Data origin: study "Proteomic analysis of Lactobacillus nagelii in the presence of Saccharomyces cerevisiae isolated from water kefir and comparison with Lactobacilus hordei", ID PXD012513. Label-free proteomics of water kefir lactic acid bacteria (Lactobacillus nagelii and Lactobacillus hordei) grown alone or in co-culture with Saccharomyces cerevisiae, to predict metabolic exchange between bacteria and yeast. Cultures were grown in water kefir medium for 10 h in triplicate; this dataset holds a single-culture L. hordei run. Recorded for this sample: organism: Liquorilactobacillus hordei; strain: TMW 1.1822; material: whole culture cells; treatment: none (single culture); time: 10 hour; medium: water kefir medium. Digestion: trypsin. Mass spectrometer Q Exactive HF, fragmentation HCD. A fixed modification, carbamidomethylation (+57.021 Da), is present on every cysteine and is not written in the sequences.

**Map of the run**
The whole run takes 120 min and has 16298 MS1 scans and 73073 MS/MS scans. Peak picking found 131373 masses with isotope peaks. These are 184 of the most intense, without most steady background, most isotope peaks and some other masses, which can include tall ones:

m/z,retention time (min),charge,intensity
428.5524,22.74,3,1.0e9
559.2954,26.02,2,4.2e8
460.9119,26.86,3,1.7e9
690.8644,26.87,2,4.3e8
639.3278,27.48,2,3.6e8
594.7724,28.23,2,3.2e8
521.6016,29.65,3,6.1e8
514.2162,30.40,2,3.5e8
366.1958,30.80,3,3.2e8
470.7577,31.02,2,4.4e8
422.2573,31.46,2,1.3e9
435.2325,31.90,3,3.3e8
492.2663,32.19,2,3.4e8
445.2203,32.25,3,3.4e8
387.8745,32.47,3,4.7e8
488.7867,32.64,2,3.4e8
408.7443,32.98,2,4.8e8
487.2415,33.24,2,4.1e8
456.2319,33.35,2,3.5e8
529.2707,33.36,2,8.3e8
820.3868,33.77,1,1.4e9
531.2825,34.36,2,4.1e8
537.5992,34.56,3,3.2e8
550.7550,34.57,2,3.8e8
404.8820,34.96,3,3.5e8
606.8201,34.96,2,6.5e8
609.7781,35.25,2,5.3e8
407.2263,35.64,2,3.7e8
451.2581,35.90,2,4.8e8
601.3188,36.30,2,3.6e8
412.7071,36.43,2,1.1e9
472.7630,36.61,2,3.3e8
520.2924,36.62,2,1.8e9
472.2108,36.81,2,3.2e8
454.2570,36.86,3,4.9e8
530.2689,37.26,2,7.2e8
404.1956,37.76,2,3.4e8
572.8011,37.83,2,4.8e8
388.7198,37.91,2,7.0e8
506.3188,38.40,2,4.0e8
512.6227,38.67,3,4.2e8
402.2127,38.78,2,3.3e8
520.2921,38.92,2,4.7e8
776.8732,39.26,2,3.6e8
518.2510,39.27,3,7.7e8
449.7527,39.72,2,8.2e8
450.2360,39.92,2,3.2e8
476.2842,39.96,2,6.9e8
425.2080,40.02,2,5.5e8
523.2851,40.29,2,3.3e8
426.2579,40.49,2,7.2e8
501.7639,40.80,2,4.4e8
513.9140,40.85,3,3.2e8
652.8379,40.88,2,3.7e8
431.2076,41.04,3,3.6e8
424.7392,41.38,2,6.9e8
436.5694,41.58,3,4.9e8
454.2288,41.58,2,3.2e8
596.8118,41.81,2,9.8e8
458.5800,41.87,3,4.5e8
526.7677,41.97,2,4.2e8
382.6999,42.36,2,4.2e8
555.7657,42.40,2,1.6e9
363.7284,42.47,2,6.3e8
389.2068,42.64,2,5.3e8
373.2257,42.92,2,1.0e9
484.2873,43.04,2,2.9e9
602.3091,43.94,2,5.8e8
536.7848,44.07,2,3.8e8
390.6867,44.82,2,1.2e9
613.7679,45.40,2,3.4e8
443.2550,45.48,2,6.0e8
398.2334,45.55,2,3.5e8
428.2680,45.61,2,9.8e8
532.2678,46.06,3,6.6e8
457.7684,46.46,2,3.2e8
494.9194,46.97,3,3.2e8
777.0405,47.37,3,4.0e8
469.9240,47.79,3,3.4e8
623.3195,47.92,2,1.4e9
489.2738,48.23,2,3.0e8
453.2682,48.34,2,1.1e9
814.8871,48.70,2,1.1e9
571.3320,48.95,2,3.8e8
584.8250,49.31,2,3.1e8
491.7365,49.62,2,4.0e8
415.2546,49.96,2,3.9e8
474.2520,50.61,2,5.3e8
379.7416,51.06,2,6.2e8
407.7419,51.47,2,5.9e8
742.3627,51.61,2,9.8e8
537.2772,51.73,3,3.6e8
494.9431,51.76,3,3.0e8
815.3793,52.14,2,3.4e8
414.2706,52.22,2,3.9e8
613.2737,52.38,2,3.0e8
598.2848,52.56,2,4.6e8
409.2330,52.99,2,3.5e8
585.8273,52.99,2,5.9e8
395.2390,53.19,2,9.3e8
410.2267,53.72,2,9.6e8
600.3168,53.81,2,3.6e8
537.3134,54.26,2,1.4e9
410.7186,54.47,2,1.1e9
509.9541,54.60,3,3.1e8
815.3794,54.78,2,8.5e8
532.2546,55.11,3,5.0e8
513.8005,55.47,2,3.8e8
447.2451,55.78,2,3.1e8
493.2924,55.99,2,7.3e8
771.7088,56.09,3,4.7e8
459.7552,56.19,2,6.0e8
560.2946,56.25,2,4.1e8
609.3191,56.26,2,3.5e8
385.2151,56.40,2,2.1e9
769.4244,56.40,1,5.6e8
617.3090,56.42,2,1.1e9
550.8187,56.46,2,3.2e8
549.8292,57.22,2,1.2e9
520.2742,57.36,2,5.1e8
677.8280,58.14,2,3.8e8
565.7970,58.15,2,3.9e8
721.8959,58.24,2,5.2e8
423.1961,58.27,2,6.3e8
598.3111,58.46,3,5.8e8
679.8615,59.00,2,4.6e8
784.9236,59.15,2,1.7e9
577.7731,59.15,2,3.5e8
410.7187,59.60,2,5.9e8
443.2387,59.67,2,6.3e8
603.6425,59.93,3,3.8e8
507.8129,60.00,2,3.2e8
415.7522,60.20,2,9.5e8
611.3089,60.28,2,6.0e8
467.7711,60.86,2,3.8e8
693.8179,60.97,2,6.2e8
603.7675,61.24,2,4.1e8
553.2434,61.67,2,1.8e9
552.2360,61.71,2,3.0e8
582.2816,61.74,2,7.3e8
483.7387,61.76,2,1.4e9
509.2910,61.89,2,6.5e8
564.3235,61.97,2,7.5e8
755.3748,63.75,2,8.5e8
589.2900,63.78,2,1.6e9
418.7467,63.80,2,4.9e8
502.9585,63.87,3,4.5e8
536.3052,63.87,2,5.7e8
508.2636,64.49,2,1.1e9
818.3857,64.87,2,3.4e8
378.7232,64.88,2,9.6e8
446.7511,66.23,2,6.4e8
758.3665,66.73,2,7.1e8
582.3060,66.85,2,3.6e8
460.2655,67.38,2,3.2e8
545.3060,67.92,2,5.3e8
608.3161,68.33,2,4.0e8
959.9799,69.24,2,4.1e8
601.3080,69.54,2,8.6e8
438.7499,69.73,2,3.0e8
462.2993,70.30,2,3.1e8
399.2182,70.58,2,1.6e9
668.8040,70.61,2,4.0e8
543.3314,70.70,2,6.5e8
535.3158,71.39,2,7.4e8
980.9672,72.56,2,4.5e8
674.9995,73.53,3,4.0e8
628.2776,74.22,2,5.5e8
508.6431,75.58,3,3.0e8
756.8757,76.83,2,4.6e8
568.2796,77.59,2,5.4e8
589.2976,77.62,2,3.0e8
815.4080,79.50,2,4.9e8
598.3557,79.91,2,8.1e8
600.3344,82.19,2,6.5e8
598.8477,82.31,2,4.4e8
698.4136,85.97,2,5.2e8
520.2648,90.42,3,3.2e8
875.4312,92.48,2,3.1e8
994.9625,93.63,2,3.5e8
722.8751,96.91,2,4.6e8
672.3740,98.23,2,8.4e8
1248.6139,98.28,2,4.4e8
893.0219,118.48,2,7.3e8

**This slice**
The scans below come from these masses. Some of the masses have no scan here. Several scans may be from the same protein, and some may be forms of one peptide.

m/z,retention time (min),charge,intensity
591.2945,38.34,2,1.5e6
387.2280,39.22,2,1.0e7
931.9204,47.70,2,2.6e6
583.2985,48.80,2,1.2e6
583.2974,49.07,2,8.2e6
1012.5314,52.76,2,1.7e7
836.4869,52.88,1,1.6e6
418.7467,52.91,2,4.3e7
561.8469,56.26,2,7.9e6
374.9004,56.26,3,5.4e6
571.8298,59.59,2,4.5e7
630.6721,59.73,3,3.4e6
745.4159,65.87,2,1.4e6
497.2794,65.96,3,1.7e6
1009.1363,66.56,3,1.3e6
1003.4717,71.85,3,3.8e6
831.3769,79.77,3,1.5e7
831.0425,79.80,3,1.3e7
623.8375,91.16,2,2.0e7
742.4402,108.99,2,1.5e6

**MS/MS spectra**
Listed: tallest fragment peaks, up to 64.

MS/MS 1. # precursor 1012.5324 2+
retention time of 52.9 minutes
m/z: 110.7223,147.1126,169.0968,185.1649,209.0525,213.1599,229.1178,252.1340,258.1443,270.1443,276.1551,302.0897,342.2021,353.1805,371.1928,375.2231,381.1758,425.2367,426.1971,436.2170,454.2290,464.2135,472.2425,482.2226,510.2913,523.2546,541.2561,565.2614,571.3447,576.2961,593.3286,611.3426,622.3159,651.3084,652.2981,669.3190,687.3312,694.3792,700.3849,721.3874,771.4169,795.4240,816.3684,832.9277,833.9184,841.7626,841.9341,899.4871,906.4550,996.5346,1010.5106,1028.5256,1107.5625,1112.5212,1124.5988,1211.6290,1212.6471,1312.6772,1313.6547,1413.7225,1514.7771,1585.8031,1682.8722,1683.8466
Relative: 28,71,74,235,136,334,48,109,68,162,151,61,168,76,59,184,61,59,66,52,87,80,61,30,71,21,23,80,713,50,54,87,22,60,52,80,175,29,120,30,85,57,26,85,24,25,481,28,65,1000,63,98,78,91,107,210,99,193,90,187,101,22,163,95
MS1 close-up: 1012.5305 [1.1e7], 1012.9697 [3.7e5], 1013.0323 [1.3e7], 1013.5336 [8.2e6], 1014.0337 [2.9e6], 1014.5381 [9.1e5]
Peak labels:
147.1126,y1 +K
276.1551,y2 +E
375.2231,y3 +V
571.3447,y5 +PV
700.3849,y6 +E
771.4169,y7 +A
899.4871,y8 +Q
996.5346,y9 +P
1124.5988,y10 +Q
1211.6290,y11 +S
1312.6772,y12 +T
1413.7225,y13 +T
1514.7771,y14 +T
1585.8031,y15 +A
1682.8722,y16 +P
841.9341,y16++
906.4550,y17++ +E
213.1599,b2 +IV
342.2021,b3 +E
510.2913,b5 +PA
611.3426,b6 +T
1028.5256,b10
258.1443,y2-H2O
832.9277,y16-H2O++
593.3286,b6-H2O
694.3792,b7-H2O
795.4240,b8-H2O
1010.5106,b10-H2O
1107.5625,b11-H2O
185.1649,a2
169.0968,internal-PA
229.1178,internal-VE
252.1340,internal-PAT-H2O
270.1443,internal-PAT
371.1928,internal-PATT
425.2367,internal-EPVV
426.1971,internal-PQAE
472.2425,internal-PATTT
523.2546,internal-PQAEP
622.3159,internal-PQAEPV
Best hit: IVEPATTTSQPQAEPVVEK (99%)

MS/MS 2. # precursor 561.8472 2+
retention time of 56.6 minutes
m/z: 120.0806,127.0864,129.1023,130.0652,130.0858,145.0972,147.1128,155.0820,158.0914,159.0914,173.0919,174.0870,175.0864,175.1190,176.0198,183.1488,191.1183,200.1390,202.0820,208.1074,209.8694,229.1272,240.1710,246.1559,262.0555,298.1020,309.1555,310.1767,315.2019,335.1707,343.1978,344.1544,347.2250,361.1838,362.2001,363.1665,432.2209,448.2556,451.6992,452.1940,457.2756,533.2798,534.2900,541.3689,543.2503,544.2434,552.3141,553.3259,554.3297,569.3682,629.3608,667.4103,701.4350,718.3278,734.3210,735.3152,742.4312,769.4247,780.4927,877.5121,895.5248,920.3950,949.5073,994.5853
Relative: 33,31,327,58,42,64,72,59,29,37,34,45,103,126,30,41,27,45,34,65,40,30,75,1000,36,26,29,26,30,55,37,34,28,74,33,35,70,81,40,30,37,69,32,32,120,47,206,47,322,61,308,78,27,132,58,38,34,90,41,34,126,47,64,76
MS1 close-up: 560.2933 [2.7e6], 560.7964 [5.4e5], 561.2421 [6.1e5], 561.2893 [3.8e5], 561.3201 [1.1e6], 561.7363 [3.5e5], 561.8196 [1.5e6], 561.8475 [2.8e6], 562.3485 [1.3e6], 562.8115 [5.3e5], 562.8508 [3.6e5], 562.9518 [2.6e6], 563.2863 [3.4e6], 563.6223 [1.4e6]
Peak labels:
147.1128,y1 +K
457.2756,y4 +PNV
554.3297,y5 +P
667.4103,y6 +L
780.4927,y7 +I
895.5248,y8 +D
994.5853,y9 +V
343.1978,b3 +KVD
569.3682,b5 +IL
877.5121,b8 +PPN
129.1023,y1-H2O
130.0858,y1-NH3
315.2019,a3
541.3689,a5
Best hit: KVDILPPNVK (99%)

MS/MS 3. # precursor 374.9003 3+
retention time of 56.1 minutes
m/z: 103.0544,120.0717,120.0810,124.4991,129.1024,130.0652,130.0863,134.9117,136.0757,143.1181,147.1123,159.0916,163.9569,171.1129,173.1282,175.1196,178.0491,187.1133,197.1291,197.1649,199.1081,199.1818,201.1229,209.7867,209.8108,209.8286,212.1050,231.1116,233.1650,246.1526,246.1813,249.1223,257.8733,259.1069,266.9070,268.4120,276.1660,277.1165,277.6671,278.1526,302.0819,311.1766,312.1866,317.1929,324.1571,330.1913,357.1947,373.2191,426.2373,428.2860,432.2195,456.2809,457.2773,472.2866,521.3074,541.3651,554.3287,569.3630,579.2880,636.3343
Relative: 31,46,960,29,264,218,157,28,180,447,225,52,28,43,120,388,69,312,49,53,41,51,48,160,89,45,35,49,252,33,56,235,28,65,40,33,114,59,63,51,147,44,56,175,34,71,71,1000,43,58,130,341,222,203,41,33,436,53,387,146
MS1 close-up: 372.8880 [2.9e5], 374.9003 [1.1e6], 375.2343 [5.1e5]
The same neutral mass as scan 2, at another charge and at about the same time. The peaks in common include scan 2's b5, y1, y4 and y5.
Peak labels:
147.1123,y1 +K
246.1813,y2 +V
457.2773,y4 +PN
554.3287,y5 +P
277.6671,y5++
456.2809,b4
569.3630,b5 +L
129.1024,y1-H2O
130.0863,y1-NH3
428.2860,a4
Best hit: KVDILPPNVK (99%)

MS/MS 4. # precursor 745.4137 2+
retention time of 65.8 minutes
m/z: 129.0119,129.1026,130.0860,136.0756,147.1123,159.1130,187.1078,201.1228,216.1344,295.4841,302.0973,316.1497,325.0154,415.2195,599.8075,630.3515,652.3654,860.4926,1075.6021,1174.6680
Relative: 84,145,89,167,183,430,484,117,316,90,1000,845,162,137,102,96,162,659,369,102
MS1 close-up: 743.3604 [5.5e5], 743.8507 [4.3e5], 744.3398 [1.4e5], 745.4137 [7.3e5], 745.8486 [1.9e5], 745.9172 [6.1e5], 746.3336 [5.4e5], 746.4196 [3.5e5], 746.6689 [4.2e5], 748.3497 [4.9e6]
Peak labels:
147.1123,y1 +K
860.4926,y7
1075.6021,y9 +SK
1174.6680,y10 +V
652.3654,y11++ +E
187.1078,b2 +SV
316.1497,b3 +E
415.2195,b4 +V
630.3515,b6 +SK
129.1026,y1-H2O
130.0860,y1-NH3
159.1130,a2
216.1344,internal-SK
Best hit: SVEVSKPEFQVLK (90%)

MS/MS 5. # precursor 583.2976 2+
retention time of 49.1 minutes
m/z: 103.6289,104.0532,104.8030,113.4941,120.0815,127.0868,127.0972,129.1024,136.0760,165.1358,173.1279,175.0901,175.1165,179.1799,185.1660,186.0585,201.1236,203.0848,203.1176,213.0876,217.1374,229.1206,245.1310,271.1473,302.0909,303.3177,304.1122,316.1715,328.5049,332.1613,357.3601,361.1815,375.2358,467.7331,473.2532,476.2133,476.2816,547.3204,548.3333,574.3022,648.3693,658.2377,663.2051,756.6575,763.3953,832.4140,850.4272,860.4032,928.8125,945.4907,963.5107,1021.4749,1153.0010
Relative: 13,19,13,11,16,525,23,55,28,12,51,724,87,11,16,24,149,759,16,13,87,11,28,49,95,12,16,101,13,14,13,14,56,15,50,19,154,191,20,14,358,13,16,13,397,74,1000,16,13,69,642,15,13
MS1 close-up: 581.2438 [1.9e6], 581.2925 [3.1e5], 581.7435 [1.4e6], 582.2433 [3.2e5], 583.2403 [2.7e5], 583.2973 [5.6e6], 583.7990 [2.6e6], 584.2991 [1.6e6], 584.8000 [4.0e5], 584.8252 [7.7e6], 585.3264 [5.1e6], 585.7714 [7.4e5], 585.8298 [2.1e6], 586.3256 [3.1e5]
Peak labels:
175.1165,y1 +R
375.2358,y3 +TV
476.2816,y4 +T
547.3204,y5 +A
648.3693,y6 +T
763.3953,y7 +D
850.4272,y8 +S
963.5107,y9 +L
203.0848,b2 +AM
316.1715,b3 +L
832.4140,y8-H2O
473.2532,y9-H2O++
175.0901,a2
173.1279,internal-LS-CO
201.1236,internal-LS
217.1374,internal-ML-CO
245.1310,internal-ML
304.1122,internal-SDT
332.1613,internal-MLS
104.0532,imm. M
Best hit: AMLSDTATTVR (99%)

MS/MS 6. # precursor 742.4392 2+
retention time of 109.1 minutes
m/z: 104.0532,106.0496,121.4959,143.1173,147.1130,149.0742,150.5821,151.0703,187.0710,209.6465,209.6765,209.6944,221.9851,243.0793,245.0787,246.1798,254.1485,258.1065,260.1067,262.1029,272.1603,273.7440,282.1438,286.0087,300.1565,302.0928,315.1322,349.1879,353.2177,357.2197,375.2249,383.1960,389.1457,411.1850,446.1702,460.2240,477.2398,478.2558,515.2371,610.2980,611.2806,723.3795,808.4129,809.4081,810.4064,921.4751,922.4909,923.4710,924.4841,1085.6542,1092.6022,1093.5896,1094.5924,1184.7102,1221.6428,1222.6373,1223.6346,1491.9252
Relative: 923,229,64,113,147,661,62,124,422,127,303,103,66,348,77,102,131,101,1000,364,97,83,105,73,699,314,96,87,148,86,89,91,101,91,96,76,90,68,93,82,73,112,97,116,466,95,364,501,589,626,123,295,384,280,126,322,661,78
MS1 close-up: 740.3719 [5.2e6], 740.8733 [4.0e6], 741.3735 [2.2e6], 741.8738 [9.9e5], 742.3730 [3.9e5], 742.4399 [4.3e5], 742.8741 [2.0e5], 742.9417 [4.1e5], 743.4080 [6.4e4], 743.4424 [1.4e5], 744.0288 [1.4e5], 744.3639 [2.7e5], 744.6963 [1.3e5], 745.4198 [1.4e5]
Peak labels:
147.1130,y1 +K
246.1798,y2 +V
375.2249,y3 +E
1085.6542,y10
1184.7102,y11 +V
187.0710,b2 +EG
300.1565,b3 +L
357.2197,y3-H2O
282.1438,b3-H2O
272.1603,a3
Best hit: EGLVGSNLLLLEVK (90%)

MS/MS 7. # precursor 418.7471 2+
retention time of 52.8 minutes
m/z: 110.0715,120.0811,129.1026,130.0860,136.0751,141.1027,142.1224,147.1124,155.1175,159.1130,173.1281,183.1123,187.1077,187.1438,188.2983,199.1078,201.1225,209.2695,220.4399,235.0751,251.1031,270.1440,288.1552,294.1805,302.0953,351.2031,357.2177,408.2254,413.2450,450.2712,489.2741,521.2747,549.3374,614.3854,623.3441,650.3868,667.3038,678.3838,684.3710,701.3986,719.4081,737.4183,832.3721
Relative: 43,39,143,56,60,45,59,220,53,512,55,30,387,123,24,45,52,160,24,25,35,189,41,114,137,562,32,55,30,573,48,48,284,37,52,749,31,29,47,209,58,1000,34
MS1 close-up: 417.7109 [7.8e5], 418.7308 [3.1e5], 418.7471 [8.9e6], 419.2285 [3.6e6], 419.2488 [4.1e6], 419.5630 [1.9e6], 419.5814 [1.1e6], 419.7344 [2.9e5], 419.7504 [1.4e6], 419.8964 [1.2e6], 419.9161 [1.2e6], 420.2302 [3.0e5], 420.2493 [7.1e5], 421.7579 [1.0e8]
Peak labels:
147.1124,y1 +K
294.1805,y2 +F
351.2031,y3 +G
450.2712,y4 +V
549.3374,y5 +V
650.3868,y6 +T
737.4183,y7 +S
187.1077,b2 +VS
288.1552,b3 +T
129.1026,y1-H2O
130.0860,y1-NH3
719.4081,y7-H2O
270.1440,b3-H2O
159.1130,a2
173.1281,internal-TV-CO
183.1123,internal-TV-H2O
201.1225,internal-TV
120.0811,imm. F
Best hit: VSTVVGFK (99%)

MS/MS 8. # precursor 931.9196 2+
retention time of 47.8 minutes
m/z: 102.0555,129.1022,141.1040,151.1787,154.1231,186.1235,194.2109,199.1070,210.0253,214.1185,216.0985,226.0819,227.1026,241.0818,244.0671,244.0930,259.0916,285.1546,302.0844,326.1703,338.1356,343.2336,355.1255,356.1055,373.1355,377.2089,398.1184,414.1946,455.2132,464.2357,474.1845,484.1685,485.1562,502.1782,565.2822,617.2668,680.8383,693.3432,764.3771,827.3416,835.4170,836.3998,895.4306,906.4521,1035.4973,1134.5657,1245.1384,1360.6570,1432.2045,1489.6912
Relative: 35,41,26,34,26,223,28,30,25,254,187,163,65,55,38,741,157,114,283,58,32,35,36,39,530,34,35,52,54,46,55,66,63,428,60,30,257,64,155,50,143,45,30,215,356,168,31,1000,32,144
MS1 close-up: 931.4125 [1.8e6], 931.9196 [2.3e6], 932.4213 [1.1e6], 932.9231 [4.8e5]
Peak labels:
464.2357,y4
565.2822,y5 +T
693.3432,y6 +Q
764.3771,y7 +A
835.4170,y8 +A
906.4521,y9 +A
1035.4973,y10 +E
1134.5657,y11 +V
1360.6570,y13 +PE
680.8383,y13++
1489.6912,y14 +E
244.0930,b2 +NE
373.1355,b3 +E
502.1782,b4 +E
827.3416,b7 +PEV
129.1022,y1-H2O
226.0819,b2-H2O
355.1255,b3-H2O
356.1055,b3-NH3
484.1685,b4-H2O
485.1562,b4-NH3
216.0985,a2
474.1845,a4
199.1070,internal-EP-CO
214.1185,internal-AAA
227.1026,internal-EP
241.0818,internal-EE-H2O
259.0916,internal-EE
326.1703,internal-PEV
455.2132,internal-EPEV
102.0555,imm. E
Best hit: NEEEPEVEAAAQTSTEK via the M+1 peak (99%)

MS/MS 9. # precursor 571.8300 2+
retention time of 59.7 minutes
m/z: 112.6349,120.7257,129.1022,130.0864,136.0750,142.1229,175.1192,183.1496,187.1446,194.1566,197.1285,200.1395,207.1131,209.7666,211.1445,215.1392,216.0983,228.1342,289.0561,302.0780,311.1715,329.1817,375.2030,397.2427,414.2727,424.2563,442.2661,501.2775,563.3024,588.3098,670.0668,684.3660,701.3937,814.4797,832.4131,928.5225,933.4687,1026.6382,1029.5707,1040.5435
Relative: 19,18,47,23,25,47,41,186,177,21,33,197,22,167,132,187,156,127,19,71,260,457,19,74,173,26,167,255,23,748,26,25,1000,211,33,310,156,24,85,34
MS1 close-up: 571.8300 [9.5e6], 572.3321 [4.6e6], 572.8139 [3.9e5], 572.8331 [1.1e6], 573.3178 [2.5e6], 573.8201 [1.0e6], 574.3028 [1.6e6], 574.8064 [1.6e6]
Peak labels:
175.1192,y1 +R
501.2775,y4 +PTQ
588.3098,y5 +S
701.3937,y6 +L
814.4797,y7 +I
928.5225,y8 +N
1029.5707,y9 +T
215.1392,b2 +IT
329.1817,b3 +N
442.2661,b4 +I
684.3660,y6-NH3
197.1285,b2-H2O
311.1715,b3-H2O
424.2563,b4-H2O
187.1446,a2
414.2727,a4
200.1395,internal-NI-CO
216.0983,internal-TN
228.1342,internal-NI
Best hit: ITNILSPTQR (99%)

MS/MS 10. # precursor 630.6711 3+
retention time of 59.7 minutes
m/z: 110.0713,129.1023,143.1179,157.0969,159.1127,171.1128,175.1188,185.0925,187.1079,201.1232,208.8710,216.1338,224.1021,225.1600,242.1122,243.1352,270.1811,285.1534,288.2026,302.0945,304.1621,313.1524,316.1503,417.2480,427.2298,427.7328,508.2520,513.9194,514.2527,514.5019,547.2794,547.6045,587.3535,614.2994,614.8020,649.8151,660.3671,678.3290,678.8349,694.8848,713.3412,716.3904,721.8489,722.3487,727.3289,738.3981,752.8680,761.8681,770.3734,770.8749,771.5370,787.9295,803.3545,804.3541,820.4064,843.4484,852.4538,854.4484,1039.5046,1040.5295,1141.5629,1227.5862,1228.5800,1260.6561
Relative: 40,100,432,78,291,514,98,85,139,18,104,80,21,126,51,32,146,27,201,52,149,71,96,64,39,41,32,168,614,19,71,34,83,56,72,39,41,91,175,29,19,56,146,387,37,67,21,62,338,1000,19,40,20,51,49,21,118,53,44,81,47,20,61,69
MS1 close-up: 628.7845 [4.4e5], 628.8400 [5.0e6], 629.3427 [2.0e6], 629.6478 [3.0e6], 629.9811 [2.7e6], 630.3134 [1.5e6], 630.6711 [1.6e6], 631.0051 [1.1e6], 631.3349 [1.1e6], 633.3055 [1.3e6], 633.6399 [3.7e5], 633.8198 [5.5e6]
Relative to scan 4, the neutral mass is about 400.18 Da heavier. Recurring here: that scan's b2 and b3. Shifted by that mass, divided by the ion's charge: that scan's y1 to 547.2794 (y4 here), y7 to 1260.6561 (y10 here), y11++ to 852.4538 (y14++ here).
Peak labels:
175.1188,y1 +R
304.1621,y2 +E
547.2794,y4 +KD
660.3671,y5 +L
1260.6561,y10
694.8848,y11++ +K
738.3981,y12++ +S
787.9295,y13++ +V
852.4538,y14++ +E
187.1079,b2 +SV
316.1503,b3 +E
843.4484,y14-H2O++
159.1127,a2
Best hit: SVEVSKPEFQVLKDER (99%)

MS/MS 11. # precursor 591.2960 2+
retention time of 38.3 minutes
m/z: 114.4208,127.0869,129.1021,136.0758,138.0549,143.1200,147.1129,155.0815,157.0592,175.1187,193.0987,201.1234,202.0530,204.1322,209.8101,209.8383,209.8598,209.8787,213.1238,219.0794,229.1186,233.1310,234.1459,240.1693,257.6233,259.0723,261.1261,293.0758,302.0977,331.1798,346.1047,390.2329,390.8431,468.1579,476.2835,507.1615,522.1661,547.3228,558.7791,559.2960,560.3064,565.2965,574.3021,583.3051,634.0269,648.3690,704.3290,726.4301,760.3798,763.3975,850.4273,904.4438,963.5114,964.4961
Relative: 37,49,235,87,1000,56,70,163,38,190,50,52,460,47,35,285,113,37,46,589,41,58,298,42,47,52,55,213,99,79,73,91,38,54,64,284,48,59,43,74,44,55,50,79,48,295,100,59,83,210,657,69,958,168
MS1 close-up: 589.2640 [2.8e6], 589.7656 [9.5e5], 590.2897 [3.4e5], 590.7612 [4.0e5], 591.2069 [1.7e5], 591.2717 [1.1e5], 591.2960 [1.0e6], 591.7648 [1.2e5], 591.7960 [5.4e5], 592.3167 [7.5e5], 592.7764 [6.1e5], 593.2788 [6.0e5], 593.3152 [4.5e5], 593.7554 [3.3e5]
Against scan 5, this peptide measures about 16.00 Da heavier. Recurring here: that scan's y1, y4, y5, y6, y7, y8 and y9. Moved by the same mass: scan 5's b2 to 219.0794.
Peak labels:
175.1187,y1 +R
476.2835,y4 +TTV
547.3228,y5 +A
648.3690,y6 +T
763.3975,y7 +D
850.4273,y8 +S
963.5114,y9 +L
219.0794,b2 +AM[+15.9949]
155.0815,b2-CH4SO
559.2960,precursor-CH4SO++
Best hit: AM[+15.9949]LSDTATTVR (99%)

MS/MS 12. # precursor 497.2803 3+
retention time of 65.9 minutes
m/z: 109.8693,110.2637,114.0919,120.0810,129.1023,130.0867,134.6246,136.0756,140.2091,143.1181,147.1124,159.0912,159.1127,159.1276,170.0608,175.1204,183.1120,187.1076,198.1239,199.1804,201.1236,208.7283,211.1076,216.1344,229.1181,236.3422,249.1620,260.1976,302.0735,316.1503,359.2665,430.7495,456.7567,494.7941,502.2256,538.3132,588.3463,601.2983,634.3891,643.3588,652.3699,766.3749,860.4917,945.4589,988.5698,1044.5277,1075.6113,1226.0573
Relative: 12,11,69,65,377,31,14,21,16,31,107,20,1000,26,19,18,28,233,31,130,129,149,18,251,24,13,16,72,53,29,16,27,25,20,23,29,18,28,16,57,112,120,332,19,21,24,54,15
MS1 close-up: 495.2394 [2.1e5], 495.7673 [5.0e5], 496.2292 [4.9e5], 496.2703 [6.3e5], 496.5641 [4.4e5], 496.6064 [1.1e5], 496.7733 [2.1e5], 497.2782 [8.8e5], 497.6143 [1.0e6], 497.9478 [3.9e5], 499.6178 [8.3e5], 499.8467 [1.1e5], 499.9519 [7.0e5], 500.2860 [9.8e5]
Same neutral mass as scan 4, at another charge and at about the same time. Shared peaks include that scan's b2, b3, y1, y7, y9 and y11++.
Peak labels:
147.1124,y1 +K
260.1976,y2 +L
359.2665,y3 +V
634.3891,y5 +FQ
860.4917,y7 +PE
430.7495,y7++
988.5698,y8 +K
494.7941,y8++
1075.6113,y9 +S
538.3132,y9++
652.3699,y11++ +EV
187.1076,b2 +SV
316.1503,b3 +E
129.1023,y1-H2O
130.0867,y1-NH3
643.3588,y11-H2O++
159.1127,a2
198.1239,internal-SK-H2O
201.1236,internal-VE-CO
211.1076,internal-VE-H2O
216.1344,internal-SK
229.1181,internal-VE
502.2256,internal-PEFQ
601.2983,internal-PEFQV
120.0810,imm. F
Best hit: SVEVSKPEFQVLK (99%)

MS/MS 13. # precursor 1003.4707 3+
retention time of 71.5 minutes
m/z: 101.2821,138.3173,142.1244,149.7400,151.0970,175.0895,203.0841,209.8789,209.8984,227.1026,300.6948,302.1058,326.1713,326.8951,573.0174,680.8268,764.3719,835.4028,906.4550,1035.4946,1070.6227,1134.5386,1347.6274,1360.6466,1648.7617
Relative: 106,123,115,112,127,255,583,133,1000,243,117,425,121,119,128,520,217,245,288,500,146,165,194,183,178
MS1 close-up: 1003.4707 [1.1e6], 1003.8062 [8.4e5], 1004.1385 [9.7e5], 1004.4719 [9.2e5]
Peak labels:
764.3719,y7
835.4028,y8 +A
906.4550,y9 +A
1035.4946,y10 +E
1134.5386,y11 +V
1360.6466,y13 +PE
680.8268,y13++
203.0841,b2 +AM
1648.7617,b15
175.0895,a2
227.1026,internal-EP
326.1713,internal-PEV
Best hit: AMLSDTATTVRNEEEPEVEAAAQTSTEK (60%)

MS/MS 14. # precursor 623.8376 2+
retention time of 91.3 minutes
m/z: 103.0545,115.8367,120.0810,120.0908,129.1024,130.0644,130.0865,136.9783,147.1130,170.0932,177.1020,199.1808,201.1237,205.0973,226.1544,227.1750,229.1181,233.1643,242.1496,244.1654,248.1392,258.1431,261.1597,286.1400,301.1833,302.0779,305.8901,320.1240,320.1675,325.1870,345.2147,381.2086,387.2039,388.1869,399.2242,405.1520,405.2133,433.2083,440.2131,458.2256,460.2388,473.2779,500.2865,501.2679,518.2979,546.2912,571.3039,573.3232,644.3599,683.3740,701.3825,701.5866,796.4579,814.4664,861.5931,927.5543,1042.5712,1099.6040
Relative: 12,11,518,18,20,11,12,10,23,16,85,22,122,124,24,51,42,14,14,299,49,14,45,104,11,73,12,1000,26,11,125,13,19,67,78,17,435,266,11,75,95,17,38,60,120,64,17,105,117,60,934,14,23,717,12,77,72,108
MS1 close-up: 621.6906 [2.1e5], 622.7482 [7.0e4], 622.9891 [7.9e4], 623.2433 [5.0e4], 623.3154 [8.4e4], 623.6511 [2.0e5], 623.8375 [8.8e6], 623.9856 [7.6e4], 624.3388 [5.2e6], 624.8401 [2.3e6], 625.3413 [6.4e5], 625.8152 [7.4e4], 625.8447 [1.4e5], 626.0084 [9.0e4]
Peak labels:
147.1130,y1 +K
244.1654,y2 +P
345.2147,y3 +T
460.2388,y4 +D
573.3232,y5 +I
644.3599,y6 +A
701.3825,y7 +G
814.4664,y8 +L
927.5543,y9 +I
1042.5712,y10 +D
1099.6040,y11 +G
205.0973,b2 +FG
320.1240,b3 +D
433.2083,b4 +I
546.2912,b5 +L
129.1024,y1-H2O
130.0865,y1-NH3
226.1544,y2-H2O
683.3740,y7-H2O
796.4579,y8-H2O
399.2242,y8-NH3++
177.1020,a2
405.2133,a4
518.2979,a5
199.1808,internal-IL-CO
201.1237,internal-DI-CO
227.1750,internal-IL
229.1181,internal-DI
242.1496,internal-LGA
286.1400,internal-GDI
120.0810,imm. F
Best hit: FGDILGAIDTPK (99%)

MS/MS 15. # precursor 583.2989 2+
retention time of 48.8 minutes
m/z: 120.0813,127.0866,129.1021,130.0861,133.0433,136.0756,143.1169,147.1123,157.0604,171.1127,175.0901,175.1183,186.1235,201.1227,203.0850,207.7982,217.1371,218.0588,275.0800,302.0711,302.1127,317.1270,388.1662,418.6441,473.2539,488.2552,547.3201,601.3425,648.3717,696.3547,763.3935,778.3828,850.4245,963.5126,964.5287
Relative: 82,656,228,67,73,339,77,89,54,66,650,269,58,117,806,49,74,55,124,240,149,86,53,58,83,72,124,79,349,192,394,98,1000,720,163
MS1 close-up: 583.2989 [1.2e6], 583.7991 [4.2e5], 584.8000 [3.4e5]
Same precursor as scan 5 and at about the same time. The peaks in common include that scan's b2, y1, y5, y6, y7, y8 and y9.
Peak labels:
175.1183,y1 +R
547.3201,y5
648.3717,y6 +T
763.3935,y7 +D
850.4245,y8 +S
963.5126,y9 +L
203.0850,b2 +AM
473.2539,y9-H2O++
175.0901,a2
201.1227,internal-LS
Best hit: AMLSDTATTVR (99%)

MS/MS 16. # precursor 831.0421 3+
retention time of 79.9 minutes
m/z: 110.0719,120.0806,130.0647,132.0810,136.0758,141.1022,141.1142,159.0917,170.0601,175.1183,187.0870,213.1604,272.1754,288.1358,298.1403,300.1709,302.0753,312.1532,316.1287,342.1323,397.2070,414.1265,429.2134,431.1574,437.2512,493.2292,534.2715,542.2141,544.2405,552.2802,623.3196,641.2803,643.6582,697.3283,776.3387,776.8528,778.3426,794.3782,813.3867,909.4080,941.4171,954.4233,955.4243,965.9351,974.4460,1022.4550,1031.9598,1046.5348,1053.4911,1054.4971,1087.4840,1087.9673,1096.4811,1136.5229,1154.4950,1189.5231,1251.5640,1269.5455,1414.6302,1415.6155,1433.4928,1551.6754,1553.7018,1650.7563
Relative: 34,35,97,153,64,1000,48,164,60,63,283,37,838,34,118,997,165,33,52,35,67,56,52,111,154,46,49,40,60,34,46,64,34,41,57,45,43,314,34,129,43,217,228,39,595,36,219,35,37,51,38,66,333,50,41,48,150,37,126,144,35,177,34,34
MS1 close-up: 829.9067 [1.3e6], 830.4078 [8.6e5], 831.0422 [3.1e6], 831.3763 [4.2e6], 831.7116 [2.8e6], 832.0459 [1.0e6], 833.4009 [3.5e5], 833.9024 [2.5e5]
Peak labels:
175.1183,y1 +R
437.2512,y3 +VY
552.2802,y4 +D
623.3196,y5 +A
794.3782,y7 +GN
909.4080,y8 +D
1136.5229,y10 +NL
1251.5640,y11 +D
1414.6302,y12 +Y
1551.6754,y13 +H
776.3387,y13++
1650.7563,y14 +V
974.4460,y17++ +PEA
1031.9598,y18++ +D
1096.4811,y19++ +E
1189.5231,y20++ +W
300.1709,b2 +LW
429.2134,b3 +E
544.2405,b4 +D
534.2715,y4-H2O
965.9351,y17-NH3++
1087.4840,y19-H2O++
1087.9673,y19-NH3++
272.1754,a2
288.1358,internal-WE-CO
298.1403,internal-PEA
316.1287,internal-WE
342.1323,internal-EDP
397.2070,internal-PEAV
431.1574,internal-WED
697.3283,internal-PEAVHY
110.0719,imm. H
136.0758,imm. Y
159.0917,imm. W
Best hit: LWEDPEAVHYDNLDGNADVYR (99%)

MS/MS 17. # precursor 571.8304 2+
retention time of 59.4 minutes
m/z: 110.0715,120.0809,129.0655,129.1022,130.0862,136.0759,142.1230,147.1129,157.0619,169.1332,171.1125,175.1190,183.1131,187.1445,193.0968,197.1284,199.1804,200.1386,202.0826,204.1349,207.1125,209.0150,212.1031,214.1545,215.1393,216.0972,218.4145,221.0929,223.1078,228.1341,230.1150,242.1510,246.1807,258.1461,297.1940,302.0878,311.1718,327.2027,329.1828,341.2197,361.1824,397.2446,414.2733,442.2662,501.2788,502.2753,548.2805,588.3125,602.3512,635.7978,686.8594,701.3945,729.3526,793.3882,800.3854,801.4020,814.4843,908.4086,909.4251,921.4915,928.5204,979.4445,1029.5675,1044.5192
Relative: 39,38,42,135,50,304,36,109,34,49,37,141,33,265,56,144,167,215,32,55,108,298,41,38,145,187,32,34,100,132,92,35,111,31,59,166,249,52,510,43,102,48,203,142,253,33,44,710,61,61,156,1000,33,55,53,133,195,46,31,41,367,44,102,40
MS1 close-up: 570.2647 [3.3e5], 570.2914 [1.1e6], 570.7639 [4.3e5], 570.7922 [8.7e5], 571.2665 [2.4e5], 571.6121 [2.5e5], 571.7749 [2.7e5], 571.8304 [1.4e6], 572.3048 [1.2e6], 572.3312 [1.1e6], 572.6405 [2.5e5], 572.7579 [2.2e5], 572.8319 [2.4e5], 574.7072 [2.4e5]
Same precursor as scan 9 and at about the same time. Shared peaks include scan 9's b4, y1, y4, y5, y6, y7, y8 and y9.
Peak labels:
175.1190,y1 +R
501.2788,y4 +PTQ
588.3125,y5 +S
701.3945,y6 +L
814.4843,y7 +I
928.5204,y8 +N
1029.5675,y9 +T
215.1393,b2 +IT
329.1828,b3 +N
442.2662,b4 +I
197.1284,b2-H2O
311.1718,b3-H2O
187.1445,a2
414.2733,a4
200.1386,internal-NI-CO
212.1031,internal-TQ-H2O
216.0972,internal-TN
228.1341,internal-NI
230.1150,internal-TQ
341.2197,internal-NIL
Best hit: ITNILSPTQR (99%)

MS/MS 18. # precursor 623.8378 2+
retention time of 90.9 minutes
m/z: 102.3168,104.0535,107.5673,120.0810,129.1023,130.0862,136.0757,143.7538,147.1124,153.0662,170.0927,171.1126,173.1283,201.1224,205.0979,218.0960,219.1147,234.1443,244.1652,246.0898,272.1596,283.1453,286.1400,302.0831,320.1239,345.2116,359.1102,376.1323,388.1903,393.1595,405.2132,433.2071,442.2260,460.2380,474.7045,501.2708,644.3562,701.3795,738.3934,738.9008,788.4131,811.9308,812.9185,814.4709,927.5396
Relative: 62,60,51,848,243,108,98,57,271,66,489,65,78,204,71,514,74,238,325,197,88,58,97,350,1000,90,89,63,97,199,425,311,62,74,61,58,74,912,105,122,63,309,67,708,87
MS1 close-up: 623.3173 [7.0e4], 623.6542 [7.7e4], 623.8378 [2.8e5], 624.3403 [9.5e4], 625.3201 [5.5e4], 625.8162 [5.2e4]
The same precursor as scan 14 and at about the same time. The peaks in common include scan 14's y1, y2, y3, y4, y6, y7, y8 and y9.
Peak labels:
147.1124,y1 +K
244.1652,y2 +P
345.2116,y3 +T
460.2380,y4 +D
644.3562,y6 +AI
701.3795,y7 +G
814.4709,y8 +L
927.5396,y9 +I
205.0979,b2 +FG
320.1239,b3 +D
433.2071,b4 +I
129.1023,y1-H2O
130.0862,y1-NH3
442.2260,y4-H2O
405.2132,a4
171.1126,internal-LG
286.1400,internal-GDI
120.0810,imm. F
Best hit: FGDILGAIDTPK (99%)

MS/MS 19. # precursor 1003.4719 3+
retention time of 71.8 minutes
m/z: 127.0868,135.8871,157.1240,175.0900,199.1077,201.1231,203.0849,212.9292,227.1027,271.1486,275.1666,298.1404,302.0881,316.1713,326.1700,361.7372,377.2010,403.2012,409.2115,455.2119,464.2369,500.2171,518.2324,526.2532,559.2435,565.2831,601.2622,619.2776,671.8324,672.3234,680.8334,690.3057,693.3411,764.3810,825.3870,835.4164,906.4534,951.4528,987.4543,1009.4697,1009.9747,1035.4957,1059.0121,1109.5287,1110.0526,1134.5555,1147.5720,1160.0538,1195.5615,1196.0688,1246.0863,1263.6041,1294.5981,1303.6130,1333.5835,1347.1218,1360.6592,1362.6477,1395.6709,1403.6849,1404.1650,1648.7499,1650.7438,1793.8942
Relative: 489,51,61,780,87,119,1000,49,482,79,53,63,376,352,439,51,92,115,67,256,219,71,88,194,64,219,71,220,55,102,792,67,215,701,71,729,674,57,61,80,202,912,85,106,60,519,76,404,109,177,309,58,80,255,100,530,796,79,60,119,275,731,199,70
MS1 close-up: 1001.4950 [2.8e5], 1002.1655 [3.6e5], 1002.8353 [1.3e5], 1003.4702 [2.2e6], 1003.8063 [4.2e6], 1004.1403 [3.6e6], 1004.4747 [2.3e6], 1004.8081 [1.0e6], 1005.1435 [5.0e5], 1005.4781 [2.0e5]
Peak labels:
377.2010,y3 +TEK
464.2369,y4 +S
565.2831,y5 +T
693.3411,y6 +Q
764.3810,y7 +A
835.4164,y8 +A
906.4534,y9 +A
1035.4957,y10 +E
1134.5555,y11 +V
1263.6041,y12 +E
1360.6592,y13 +P
680.8334,y13++
1009.4697,y18++
1059.0121,y19++ +V
1109.5287,y20++ +T
1160.0538,y21++ +T
1195.5615,y22++ +A
1246.0863,y23++ +T
1303.6130,y24++ +D
1347.1218,y25++ +S
1403.6849,y26++ +L
203.0849,b2 +AM
316.1713,b3 +L
403.2012,b4 +S
518.2324,b5 +D
619.2776,b6 +T
690.3057,b7 +A
1147.5720,b11
1648.7499,b15
987.4543,b18++ +PEV
409.2115,y8-H2O++
671.8324,y13-H2O++
672.3234,y13-NH3++
1294.5981,y24-H2O++
500.2171,b5-H2O
601.2622,b6-H2O
175.0900,a2
199.1077,internal-EP-CO
201.1231,internal-LS
227.1027,internal-EP
326.1700,internal-PEV
455.2119,internal-EPEV
526.2532,internal-PEVEA
1196.0688,y22++ 13C
Best hit: AMLSDTATTVRNEEEPEVEAAAQTSTEK (99%)

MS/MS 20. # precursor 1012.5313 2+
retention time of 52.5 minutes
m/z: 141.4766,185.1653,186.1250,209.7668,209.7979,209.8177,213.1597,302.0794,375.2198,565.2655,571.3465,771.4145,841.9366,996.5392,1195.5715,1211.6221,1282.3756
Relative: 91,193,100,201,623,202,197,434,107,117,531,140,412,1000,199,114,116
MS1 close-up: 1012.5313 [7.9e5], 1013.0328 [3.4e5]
Same precursor as scan 1 and at about the same time. Shared peaks include scan 1's b2, y3, y5, y7, y9, y11 and y16++.
Peak labels:
375.2198,y3 +VEK
571.3465,y5 +PV
771.4145,y7 +AE
996.5392,y9 +PQ
1211.6221,y11 +SQ
841.9366,y16++
213.1597,b2 +IV
185.1653,a2
Best hit: IVEPATTTSQPQAEPVVEK (90%)

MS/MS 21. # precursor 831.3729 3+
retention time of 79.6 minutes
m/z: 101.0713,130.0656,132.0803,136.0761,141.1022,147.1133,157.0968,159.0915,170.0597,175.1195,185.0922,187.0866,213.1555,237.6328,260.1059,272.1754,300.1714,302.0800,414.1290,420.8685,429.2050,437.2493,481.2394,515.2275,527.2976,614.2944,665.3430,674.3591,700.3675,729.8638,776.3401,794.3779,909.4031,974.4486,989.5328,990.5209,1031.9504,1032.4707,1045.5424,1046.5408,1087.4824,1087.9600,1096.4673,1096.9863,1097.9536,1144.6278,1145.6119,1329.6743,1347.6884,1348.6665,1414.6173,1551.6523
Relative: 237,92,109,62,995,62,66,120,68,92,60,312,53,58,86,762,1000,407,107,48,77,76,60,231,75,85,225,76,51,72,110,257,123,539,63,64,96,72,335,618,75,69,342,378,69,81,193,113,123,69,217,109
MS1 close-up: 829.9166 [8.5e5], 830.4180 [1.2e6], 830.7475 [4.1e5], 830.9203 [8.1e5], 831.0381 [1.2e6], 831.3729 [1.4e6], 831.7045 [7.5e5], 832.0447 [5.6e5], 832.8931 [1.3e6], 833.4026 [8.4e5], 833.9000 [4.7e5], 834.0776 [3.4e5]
Peak labels:
175.1195,y1 +R
437.2493,y3 +VY
794.3779,y7
909.4031,y8 +D
1414.6173,y12
1551.6523,y13 +H
776.3401,y13++
974.4486,y17++
1031.9504,y18++ +D
1096.4673,y19++ +E
300.1714,b2 +LW
429.2050,b3 +E
1087.4824,y19-H2O++
1087.9600,y19-NH3++
272.1754,a2
136.0761,imm. Y
159.0915,imm. W
Best hit: LWEDPEAVHYDNLDGNADVYR via the M+1 peak (90%)

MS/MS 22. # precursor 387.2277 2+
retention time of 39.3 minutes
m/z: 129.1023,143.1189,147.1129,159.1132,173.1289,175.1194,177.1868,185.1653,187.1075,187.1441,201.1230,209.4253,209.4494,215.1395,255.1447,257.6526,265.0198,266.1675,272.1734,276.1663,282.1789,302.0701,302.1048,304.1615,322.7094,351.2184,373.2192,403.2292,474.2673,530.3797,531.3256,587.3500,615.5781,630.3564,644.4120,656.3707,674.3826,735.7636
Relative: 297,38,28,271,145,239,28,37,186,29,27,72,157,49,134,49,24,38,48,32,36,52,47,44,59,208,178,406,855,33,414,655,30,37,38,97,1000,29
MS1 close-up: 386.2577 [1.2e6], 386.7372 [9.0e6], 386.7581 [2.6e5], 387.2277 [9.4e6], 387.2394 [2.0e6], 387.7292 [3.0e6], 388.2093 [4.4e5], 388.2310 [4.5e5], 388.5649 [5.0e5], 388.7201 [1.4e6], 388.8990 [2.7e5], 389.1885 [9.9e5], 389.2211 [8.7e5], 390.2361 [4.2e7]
Peak labels:
175.1194,y1 +R
272.1734,y2 +P
373.2192,y3 +T
474.2673,y4 +T
587.3500,y5 +I
674.3826,y6 +S
187.1075,b2 +VS
255.1447,y2-NH3
656.3707,y6-H2O
282.1789,b3-H2O
159.1132,a2
173.1289,internal-SI-CO
187.1441,internal-IT-CO
201.1230,internal-SI
215.1395,internal-IT
Best hit: VSITTPR (99%)

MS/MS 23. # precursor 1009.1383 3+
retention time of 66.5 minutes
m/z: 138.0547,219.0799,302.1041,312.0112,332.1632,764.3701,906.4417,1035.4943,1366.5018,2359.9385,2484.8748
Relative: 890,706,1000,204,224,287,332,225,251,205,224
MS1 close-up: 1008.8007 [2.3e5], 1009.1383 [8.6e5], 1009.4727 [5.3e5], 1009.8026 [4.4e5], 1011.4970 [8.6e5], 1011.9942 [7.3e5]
Peak labels:
764.3701,y7
906.4417,y9 +AA
1035.4943,y10 +E
219.0799,b2 +AM[+15.9949]
332.1632,b3 +L
Best hit: AM[+15.9949]LSDTATTVRNEEEPEVEAAAQTSTEK via the M+1 peak (60%)

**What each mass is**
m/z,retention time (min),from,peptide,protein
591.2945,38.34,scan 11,AM[+15.9949]LSDTATTVR,Flagellar motor switch phosphatase FliY (A0A3Q8CAC0)
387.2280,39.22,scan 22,VSITTPR,Flagellar motor switch phosphatase FliY (A0A3Q8CAC0)
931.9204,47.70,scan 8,NEEEPEVEAAAQTSTEK via the M+1 peak,Flagellar motor switch phosphatase FliY (A0A3Q8CAC0)
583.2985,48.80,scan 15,AMLSDTATTVR,Flagellar motor switch phosphatase FliY (A0A3Q8CAC0)
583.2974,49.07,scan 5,AMLSDTATTVR,Flagellar motor switch phosphatase FliY (A0A3Q8CAC0)
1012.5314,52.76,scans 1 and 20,IVEPATTTSQPQAEPVVEK,Flagellar motor switch phosphatase FliY (A0A3Q8CAC0)
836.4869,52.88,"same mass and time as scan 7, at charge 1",VSTVVGFK,Flagellar motor switch phosphatase FliY (A0A3Q8CAC0)
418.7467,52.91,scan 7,VSTVVGFK,Flagellar motor switch phosphatase FliY (A0A3Q8CAC0)
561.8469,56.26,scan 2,KVDILPPNVK,Flagellar motor switch phosphatase FliY (A0A3Q8CAC0)
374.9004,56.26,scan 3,KVDILPPNVK,Flagellar motor switch phosphatase FliY (A0A3Q8CAC0)
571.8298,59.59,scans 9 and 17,ITNILSPTQR,Flagellar motor switch phosphatase FliY (A0A3Q8CAC0)
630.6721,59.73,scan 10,SVEVSKPEFQVLKDER,Flagellar motor switch phosphatase FliY (A0A3Q8CAC0)
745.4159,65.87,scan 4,SVEVSKPEFQVLK,Flagellar motor switch phosphatase FliY (A0A3Q8CAC0)
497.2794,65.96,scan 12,SVEVSKPEFQVLK,Flagellar motor switch phosphatase FliY (A0A3Q8CAC0)
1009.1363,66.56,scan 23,AM[+15.9949]LSDTATTVRNEEEPEVEAAAQTSTEK via the M+1 peak (uncertain),"Flagellar motor switch phosphatase FliY (A0A3Q8CAC0), if the peptide is right"
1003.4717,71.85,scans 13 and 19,AMLSDTATTVRNEEEPEVEAAAQTSTEK,Flagellar motor switch phosphatase FliY (A0A3Q8CAC0)
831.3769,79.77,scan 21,LWEDPEAVHYDNLDGNADVYR via the M+1 peak,Flagellar motor switch phosphatase FliY (A0A3Q8CAC0)
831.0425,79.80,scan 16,LWEDPEAVHYDNLDGNADVYR,Flagellar motor switch phosphatase FliY (A0A3Q8CAC0)
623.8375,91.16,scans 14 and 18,FGDILGAIDTPK,Flagellar motor switch phosphatase FliY (A0A3Q8CAC0)
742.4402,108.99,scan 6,EGLVGSNLLLLEVK,Flagellar motor switch phosphatase FliY (A0A3Q8CAC0)

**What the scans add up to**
- Scans 1, 2, 3, 4, 5, 6, 7, 8, 9, 10, 11, 12, 14, 15, 16, 17, 18, 19, 20, 21 and 22: 13 peptides of Flagellar motor switch phosphatase FliY (BSQ49_10860, A0A3Q8CAC0, Liquorilactobacillus hordei). These scans cover residues 61-67, 73-106, 157-187, 217-279 and 354-363 of its 368 residues. Scans 13 and 23 may belong here too.